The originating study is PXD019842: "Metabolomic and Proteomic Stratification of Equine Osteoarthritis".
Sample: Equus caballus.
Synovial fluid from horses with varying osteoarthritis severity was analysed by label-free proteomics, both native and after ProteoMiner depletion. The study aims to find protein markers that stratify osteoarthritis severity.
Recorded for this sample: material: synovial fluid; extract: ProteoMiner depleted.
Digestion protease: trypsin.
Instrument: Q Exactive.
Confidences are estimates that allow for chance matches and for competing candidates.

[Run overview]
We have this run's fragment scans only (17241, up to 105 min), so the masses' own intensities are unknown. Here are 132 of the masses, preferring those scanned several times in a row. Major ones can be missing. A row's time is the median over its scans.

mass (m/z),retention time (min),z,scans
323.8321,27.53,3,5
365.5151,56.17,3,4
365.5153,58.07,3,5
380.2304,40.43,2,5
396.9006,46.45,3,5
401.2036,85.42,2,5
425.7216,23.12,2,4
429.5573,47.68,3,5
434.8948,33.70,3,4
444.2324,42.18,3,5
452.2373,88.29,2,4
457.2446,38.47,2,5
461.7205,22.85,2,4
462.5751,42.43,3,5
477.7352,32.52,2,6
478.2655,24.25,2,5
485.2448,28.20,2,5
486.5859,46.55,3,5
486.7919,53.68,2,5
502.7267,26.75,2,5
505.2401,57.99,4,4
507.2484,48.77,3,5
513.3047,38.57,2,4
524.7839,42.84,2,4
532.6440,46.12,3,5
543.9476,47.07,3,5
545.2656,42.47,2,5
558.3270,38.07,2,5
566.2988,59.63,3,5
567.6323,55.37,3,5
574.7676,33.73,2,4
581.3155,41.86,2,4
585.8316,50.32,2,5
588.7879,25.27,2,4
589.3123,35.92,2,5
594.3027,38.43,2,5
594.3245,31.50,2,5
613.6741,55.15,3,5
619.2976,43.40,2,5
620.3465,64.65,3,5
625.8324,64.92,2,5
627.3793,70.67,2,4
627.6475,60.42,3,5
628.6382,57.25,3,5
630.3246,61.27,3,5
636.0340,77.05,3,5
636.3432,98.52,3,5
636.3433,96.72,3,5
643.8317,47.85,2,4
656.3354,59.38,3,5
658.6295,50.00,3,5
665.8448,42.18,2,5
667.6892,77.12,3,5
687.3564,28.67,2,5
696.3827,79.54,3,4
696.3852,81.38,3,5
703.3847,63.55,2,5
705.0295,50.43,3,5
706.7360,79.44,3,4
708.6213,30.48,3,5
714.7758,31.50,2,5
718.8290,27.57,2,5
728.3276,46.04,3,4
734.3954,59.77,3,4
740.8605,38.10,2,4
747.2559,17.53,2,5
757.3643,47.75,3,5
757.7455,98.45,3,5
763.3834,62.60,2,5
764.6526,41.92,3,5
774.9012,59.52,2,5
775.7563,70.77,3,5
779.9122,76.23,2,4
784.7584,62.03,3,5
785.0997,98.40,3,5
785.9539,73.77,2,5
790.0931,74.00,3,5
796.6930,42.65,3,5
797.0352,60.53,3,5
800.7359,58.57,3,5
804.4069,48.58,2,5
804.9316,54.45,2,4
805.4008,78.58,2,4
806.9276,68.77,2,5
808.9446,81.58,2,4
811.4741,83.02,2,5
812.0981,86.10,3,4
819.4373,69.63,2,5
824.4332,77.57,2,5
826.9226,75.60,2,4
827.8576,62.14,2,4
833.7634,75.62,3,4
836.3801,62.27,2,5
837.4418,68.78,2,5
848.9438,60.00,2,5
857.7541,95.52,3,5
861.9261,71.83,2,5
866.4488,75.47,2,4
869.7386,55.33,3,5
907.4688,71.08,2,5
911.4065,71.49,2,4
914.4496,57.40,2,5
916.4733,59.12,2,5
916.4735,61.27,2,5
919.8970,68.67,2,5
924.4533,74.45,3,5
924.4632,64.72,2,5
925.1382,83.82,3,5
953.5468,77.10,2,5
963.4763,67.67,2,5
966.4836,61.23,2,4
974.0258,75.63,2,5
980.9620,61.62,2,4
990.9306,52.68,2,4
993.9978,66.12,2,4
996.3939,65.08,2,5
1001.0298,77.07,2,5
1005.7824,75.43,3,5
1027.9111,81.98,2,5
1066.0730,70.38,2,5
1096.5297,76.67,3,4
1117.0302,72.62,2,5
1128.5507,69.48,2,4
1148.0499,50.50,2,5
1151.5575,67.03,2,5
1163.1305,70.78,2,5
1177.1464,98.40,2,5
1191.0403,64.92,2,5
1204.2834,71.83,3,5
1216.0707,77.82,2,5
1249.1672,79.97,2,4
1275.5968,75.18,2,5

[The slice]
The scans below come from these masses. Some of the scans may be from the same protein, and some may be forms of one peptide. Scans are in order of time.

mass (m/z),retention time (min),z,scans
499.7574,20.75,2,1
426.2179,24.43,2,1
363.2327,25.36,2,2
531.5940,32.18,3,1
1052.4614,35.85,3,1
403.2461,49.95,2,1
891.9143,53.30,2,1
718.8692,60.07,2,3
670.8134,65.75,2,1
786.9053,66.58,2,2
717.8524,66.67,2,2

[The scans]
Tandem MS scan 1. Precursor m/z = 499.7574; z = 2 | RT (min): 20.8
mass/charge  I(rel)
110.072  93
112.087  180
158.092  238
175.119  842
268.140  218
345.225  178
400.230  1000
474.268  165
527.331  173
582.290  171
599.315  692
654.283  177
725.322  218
First choice: [Gln->pyro-Glu]-QRQEEAVR (99%)
Ion assignments:
y1: 175.119
y1-NH3: 158.092
b6: 725.322
b2: 268.140
immonium R-NH3: 112.087
y3: 345.225
b5: 654.283
y4: 474.268

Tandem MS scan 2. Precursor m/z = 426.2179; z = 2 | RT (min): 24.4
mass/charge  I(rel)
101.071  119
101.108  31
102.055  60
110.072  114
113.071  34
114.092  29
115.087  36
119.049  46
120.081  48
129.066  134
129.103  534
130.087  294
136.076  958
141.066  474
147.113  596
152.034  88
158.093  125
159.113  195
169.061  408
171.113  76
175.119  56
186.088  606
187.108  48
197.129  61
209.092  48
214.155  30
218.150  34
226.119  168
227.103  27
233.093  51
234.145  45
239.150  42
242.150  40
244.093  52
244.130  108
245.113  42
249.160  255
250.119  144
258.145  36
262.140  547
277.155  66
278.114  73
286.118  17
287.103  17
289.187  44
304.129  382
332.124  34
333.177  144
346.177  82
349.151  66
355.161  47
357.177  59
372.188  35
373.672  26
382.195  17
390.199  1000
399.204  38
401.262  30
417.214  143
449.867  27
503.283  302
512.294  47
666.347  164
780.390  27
First choice: ANYIGADK (99%)
Ion assignments:
y4: 390.199
immonium Y: 136.076
b2: 186.088
y1: 147.113
y2: 262.140
y1-H2O: 129.103
b2-NH3: 169.061
y5: 503.283
y1-NH3: 130.087
internal-YI-CO: 249.160
y6: 666.347
y3: 333.177
internal-NY-CO: 250.119
p-H2O++: 417.214
internal-GA: 129.066
a2: 158.093
internal-GA-CO: 101.071
y2-H2O: 244.130
internal-IG: 171.113
internal-NY: 278.114
b3: 349.151
internal-YI: 277.155
internal-IGAD: 357.177
internal-GAD: 244.093
y2-NH3: 245.113
internal-IGA: 242.150
y4-H2O: 372.188
b3-NH3: 332.124
immonium K: 101.108
y7: 780.390

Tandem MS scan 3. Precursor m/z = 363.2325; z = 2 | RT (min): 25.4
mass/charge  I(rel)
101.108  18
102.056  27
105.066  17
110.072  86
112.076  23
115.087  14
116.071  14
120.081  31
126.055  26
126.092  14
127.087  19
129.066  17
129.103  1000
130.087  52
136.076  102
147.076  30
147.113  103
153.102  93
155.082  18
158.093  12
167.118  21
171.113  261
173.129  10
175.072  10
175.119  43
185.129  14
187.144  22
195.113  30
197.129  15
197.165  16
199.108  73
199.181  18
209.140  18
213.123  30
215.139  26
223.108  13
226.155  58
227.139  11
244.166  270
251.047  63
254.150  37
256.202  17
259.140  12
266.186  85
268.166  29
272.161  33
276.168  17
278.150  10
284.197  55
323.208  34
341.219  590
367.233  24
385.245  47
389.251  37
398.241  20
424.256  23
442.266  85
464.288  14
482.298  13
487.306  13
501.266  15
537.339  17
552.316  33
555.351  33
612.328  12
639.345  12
First choice: AVTIPPK (99%)
Ion assignments:
y1-H2O: 129.103
y3: 341.219
y2: 244.166
b2: 171.113
y1: 147.113
b2-H2O: 153.102
y2-H2O: 226.155
y1-NH3: 130.087
b4: 385.245
b3-H2O: 254.150
y3-H2O: 323.208
b3: 272.161
y5: 555.351
b4-H2O: 367.233
immonium K: 101.108
y5-H2O: 537.339
b5-H2O: 464.288
b5: 482.298
y2-NH3: 227.139

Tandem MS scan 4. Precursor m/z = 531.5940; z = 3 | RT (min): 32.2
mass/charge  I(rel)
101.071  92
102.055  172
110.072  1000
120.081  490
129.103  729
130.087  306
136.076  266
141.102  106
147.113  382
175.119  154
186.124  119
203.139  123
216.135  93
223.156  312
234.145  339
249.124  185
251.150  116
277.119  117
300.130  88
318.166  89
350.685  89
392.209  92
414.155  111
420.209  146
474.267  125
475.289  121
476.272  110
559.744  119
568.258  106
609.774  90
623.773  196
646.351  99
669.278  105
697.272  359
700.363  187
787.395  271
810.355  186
First choice: C[Carbamidomethyl]RN[Ammonia-loss]PGELHNGQISK (70%)
Ion assignments:
immonium H: 110.072
y1-H2O: 129.103
y1: 147.113
b6: 697.272
y2: 234.145
internal-LH-CO: 223.156
y1-NH3: 130.087
b11++: 623.773
b7: 810.355
immonium E: 102.055
y4: 475.289
b10++: 559.744
internal-LH: 251.150
b3: 414.155
a6: 669.278
y6: 646.351
y2-H2O: 216.135
y7++: 392.209
immonium Q: 101.071
internal-NGQ: 300.130

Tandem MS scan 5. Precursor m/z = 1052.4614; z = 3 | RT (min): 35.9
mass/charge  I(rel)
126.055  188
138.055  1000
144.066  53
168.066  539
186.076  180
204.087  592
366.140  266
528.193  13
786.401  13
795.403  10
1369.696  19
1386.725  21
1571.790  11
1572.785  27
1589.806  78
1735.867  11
First choice: no reliable match

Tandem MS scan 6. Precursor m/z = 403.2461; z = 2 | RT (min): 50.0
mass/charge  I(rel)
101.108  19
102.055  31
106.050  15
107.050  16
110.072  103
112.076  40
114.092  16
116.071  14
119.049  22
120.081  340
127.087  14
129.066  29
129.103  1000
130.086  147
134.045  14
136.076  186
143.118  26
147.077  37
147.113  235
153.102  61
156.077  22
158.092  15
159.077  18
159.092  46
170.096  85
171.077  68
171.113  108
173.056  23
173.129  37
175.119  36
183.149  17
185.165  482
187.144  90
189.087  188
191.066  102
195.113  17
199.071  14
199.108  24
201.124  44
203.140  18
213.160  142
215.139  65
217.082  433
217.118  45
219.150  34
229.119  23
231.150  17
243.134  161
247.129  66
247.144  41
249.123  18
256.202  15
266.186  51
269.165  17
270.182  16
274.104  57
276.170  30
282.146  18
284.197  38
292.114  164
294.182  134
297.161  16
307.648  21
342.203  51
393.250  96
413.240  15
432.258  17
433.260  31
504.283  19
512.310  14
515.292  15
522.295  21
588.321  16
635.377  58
First choice: IAVQ[Deamidated]VFK (90%)
Ion assignments:
y1-H2O: 129.103
immonium F: 120.081
y1: 147.113
y1-NH3: 130.086
y2: 294.182
y3: 393.250
b3-H2O: 266.186
b3: 284.197
y2-H2O: 276.170
y4: 522.295
y4-H2O: 504.283
immonium K: 101.108
a3: 256.202
b4: 413.240
b5: 512.310

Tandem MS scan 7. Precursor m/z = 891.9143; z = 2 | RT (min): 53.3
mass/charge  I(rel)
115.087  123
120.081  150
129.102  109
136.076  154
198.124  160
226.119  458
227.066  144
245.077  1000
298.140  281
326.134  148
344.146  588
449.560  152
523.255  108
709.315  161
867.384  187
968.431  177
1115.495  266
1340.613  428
First choice: EDVVPQFTSAGENFDK (99%)
Ion assignments:
b2: 245.077
b3: 344.146
internal-PQ: 226.119
y12: 1340.613
y10: 1115.495
y8: 867.384
y9: 968.431
y6: 709.315
internal-PQ-CO: 198.124
immonium F: 120.081
b3-H2O: 326.134
b2-H2O: 227.066
y1-H2O: 129.102
y4: 523.255

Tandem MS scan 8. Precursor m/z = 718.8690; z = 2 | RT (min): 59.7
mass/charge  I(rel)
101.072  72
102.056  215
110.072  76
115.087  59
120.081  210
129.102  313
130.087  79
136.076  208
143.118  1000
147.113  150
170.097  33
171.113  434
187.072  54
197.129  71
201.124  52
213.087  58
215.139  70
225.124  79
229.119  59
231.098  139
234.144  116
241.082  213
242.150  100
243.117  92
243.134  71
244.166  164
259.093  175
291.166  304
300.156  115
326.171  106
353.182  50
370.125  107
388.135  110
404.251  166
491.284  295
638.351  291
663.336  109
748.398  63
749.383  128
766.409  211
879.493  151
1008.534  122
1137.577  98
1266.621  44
First choice: GIEEELQFSLGSK (99%)
Ion assignments:
a2: 143.118
b2: 171.113
y1-H2O: 129.102
y3: 291.166
y5: 491.284
y6: 638.351
immonium E: 102.056
internal-EE-H2O: 241.082
y7: 766.409
immonium F: 120.081
internal-EE: 259.093
y4: 404.251
y8: 879.493
y1: 147.113
internal-EE-CO: 231.098
y7-NH3: 749.383
y9: 1008.534
y2: 234.144
b3: 300.156
internal-EEE: 388.135
internal-EEE-H2O: 370.125
internal-LQ: 242.150
y10: 1137.577
y1-NH3: 130.087
internal-IE-H2O: 225.124
immonium Q: 101.072
internal-IE: 243.134
internal-IE-CO: 215.139
y7-H2O: 748.398
internal-SL: 201.124
y11: 1266.621

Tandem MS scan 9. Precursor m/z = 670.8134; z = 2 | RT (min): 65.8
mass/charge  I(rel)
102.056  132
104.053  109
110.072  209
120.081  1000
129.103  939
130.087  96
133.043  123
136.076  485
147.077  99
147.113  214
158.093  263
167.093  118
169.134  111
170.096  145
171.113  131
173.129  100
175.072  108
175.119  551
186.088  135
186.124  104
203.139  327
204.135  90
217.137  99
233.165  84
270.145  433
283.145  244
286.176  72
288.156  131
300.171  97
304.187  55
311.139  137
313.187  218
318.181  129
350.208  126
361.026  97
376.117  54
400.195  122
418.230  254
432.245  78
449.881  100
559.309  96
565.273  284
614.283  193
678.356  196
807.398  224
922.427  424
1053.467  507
First choice: SSIMDELFQDR (99%)
Ion assignments:
immonium F: 120.081
y1: 175.119
y8: 1053.467
b3-H2O: 270.145
y7: 922.427
y4: 565.273
y1-NH3: 158.093
y6: 807.398
y5: 678.356
immonium E: 102.056
b3: 288.156
y3-H2O: 400.195
immonium M: 104.053
b2: 175.072
a2: 147.077
internal-MDE: 376.117

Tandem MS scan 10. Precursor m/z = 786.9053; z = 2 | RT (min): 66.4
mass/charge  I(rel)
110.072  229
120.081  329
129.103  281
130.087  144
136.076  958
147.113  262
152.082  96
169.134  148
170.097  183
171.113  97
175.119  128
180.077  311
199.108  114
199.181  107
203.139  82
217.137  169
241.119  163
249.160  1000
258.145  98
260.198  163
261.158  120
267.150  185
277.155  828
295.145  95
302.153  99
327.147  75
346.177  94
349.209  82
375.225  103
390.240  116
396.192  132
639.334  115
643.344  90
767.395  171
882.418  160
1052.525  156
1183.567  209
First choice: YLIMGLDGATYDLK (99%)
Ion assignments:
a2: 249.160
immonium Y: 136.076
b2: 277.155
y1-H2O: 129.103
y1: 147.113
y11: 1183.567
y7: 767.395
y2: 260.198
y8: 882.418
y10: 1052.525
y1-NH3: 130.087
b3: 390.240
y5: 639.334
y3: 375.225
internal-IMG: 302.153
internal-GL: 171.113

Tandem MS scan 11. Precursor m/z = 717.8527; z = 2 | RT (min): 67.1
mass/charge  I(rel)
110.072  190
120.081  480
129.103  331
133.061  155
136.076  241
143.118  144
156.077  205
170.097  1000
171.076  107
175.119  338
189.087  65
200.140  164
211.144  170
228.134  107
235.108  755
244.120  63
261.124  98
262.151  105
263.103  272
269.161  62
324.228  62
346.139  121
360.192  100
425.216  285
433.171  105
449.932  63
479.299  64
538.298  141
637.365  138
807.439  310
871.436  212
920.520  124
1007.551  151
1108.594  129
First choice: DFTSLSM[Oxidation]VLYSR (99%)
Ion assignments:
a2: 235.108
immonium F: 120.081
y1: 175.119
y7-CH4SO: 807.439
y3: 425.216
b2: 263.103
immonium Y: 136.076
y7: 871.436
y9-CH4SO: 1007.551
y4: 538.298
y5: 637.365
y10-CH4SO: 1108.594
y8-CH4SO: 920.520
b3-H2O: 346.139
internal-TS-H2O: 171.076
y2: 262.151
b4-H2O: 433.171
internal-TS: 189.087

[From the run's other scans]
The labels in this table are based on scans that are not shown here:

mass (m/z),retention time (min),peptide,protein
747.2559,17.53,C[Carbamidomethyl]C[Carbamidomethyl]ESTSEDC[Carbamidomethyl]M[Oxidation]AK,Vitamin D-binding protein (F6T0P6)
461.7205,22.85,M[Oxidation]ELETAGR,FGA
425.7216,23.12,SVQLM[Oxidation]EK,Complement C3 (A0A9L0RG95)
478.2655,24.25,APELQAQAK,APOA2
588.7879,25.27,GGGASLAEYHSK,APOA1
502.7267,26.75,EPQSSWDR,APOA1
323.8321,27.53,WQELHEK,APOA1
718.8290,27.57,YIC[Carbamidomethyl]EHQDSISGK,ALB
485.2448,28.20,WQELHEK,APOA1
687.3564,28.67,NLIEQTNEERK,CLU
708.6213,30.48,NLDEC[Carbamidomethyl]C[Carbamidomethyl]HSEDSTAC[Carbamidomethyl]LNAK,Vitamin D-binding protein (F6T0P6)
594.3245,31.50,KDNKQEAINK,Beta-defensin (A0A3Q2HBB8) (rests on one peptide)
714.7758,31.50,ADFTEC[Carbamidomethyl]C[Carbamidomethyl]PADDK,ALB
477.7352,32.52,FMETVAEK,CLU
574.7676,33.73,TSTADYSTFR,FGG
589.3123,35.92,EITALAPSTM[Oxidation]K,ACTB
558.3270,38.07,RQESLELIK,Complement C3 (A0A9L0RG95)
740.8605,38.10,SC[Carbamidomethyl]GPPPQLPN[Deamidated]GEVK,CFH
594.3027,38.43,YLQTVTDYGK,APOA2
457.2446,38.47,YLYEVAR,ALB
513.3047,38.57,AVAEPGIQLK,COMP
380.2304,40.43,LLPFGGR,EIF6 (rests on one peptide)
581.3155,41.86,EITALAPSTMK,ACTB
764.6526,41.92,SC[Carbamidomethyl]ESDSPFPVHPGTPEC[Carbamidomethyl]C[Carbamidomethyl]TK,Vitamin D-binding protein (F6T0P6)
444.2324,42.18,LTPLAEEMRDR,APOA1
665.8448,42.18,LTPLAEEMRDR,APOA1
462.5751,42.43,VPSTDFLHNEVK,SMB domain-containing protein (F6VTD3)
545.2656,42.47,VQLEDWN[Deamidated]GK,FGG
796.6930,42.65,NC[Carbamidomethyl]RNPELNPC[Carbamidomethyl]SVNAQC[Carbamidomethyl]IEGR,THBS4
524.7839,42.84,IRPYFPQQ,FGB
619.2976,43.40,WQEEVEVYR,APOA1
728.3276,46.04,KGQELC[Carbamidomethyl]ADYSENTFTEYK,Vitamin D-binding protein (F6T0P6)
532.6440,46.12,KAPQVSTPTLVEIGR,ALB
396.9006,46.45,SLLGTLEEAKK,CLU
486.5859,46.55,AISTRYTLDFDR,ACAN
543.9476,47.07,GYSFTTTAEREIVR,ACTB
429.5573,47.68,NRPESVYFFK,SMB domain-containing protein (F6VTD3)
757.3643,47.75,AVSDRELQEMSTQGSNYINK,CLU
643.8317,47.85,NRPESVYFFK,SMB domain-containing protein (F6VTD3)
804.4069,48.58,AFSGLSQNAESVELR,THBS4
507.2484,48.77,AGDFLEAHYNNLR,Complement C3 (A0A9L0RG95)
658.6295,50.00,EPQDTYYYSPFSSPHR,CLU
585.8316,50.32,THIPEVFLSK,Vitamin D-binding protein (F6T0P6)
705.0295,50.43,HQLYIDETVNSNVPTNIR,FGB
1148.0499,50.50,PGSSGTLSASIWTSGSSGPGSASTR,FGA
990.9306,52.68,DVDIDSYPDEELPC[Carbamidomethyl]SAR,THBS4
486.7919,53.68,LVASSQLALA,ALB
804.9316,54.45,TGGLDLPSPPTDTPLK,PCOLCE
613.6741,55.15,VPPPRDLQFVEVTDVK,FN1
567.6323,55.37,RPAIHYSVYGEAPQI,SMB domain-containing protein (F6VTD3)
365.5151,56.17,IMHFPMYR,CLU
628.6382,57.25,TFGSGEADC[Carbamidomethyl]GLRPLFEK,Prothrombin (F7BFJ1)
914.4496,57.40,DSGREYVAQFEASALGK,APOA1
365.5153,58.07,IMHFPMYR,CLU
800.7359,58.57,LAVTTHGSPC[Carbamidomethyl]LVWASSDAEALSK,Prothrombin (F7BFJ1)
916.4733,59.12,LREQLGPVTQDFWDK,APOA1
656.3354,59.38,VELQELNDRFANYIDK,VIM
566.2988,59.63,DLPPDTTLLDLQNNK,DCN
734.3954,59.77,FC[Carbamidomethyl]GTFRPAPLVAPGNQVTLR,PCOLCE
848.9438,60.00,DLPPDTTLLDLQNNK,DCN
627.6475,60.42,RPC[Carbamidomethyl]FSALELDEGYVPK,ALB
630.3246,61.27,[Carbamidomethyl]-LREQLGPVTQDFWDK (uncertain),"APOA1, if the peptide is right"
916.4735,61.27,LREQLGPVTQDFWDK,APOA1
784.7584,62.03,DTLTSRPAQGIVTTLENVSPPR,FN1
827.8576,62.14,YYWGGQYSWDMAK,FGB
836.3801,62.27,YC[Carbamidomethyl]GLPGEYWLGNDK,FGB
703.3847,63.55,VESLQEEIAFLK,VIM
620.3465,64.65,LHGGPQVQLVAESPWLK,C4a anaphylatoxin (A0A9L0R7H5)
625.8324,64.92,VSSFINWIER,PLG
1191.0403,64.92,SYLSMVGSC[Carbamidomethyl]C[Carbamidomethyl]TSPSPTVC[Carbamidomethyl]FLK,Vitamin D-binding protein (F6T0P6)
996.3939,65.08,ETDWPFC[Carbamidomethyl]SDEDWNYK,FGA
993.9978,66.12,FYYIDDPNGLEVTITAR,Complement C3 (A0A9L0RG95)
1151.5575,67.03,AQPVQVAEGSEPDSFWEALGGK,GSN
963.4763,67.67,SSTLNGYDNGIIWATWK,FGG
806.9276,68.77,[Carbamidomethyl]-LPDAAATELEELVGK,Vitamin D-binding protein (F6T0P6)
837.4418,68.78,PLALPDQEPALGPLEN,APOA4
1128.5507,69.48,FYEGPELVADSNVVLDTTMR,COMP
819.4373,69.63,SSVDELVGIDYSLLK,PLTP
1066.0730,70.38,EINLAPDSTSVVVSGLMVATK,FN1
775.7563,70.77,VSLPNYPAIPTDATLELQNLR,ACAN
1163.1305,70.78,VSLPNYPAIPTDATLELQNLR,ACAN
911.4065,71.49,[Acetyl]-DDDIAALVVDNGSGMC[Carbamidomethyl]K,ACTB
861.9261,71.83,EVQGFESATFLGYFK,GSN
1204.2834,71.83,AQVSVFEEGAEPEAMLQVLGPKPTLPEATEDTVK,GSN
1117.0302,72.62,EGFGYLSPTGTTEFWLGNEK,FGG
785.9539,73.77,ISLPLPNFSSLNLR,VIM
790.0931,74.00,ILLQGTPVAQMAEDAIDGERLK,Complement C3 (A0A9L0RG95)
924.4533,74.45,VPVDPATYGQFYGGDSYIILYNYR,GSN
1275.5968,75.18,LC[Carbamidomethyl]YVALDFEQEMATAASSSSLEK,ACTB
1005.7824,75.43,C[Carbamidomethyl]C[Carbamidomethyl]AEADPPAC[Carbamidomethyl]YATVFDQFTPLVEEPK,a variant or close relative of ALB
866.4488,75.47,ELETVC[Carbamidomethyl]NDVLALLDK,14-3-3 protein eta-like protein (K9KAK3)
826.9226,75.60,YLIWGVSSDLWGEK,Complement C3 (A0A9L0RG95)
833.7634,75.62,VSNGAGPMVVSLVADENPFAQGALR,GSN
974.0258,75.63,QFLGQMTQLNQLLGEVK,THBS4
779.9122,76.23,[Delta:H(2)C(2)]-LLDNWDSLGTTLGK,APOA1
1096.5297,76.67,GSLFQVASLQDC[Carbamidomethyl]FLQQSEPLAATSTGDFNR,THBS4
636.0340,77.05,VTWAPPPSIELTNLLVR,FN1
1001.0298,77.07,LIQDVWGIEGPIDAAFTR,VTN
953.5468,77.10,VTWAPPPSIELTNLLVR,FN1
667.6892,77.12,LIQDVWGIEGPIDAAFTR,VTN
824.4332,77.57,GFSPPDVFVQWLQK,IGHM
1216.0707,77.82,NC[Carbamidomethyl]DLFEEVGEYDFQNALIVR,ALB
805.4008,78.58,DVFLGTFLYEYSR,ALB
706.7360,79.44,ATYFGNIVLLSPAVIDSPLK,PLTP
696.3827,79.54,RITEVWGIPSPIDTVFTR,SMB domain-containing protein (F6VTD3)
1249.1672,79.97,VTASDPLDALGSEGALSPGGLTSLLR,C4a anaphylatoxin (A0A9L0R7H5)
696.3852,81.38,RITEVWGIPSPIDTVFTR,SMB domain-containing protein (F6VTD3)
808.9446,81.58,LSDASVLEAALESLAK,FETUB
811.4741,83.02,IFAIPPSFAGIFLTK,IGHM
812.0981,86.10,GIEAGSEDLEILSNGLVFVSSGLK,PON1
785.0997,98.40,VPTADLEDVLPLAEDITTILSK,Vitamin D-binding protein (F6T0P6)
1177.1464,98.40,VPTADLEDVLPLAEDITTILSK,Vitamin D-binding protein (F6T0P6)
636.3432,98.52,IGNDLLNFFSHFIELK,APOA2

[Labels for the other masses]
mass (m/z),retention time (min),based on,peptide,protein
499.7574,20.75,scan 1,[Gln->pyro-Glu]-QRQEEAVR,Uncharacterized protein (A0A3Q2GVX6)
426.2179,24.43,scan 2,ANYIGADK,SAA1
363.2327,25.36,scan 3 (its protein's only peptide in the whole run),AVTIPPK,GSDMB (rests on one peptide)
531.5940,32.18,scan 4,C[Carbamidomethyl]RN[Ammonia-loss]PGELHNGQISK (uncertain),"C4BPA, if the peptide is right"
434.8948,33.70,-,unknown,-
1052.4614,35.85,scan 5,unknown,-
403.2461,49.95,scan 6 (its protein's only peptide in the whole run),IAVQ[Deamidated]VFK,CAPZB (rests on one peptide)
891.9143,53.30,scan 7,EDVVPQFTSAGENFDK,LAP3
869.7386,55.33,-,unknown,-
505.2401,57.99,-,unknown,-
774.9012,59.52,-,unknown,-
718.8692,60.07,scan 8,GIEEELQFSLGSK,C4a anaphylatoxin (A0A9L0R7H5)
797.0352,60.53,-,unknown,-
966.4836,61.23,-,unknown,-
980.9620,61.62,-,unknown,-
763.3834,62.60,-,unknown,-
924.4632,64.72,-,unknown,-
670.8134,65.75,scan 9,SSIMDELFQDR,CLU
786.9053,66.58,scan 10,YLIMGLDGATYDLK,C4a anaphylatoxin (A0A9L0R7H5)
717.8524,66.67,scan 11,DFTSLSM[Oxidation]VLYSR,Vitamin D-binding protein (F6T0P6)
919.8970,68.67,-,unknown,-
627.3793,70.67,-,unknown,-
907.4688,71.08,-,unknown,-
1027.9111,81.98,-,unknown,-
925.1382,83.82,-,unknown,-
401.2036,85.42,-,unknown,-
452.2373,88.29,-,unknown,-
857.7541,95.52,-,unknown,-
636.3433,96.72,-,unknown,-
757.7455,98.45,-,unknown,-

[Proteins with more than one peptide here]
- Scans 8 and 10: 2 peptides of C4a anaphylatoxin (LOC100059239, A0A9L0R7H5). These scans cover residues 1353-1365 and 1683-1696 of its 1744 residues.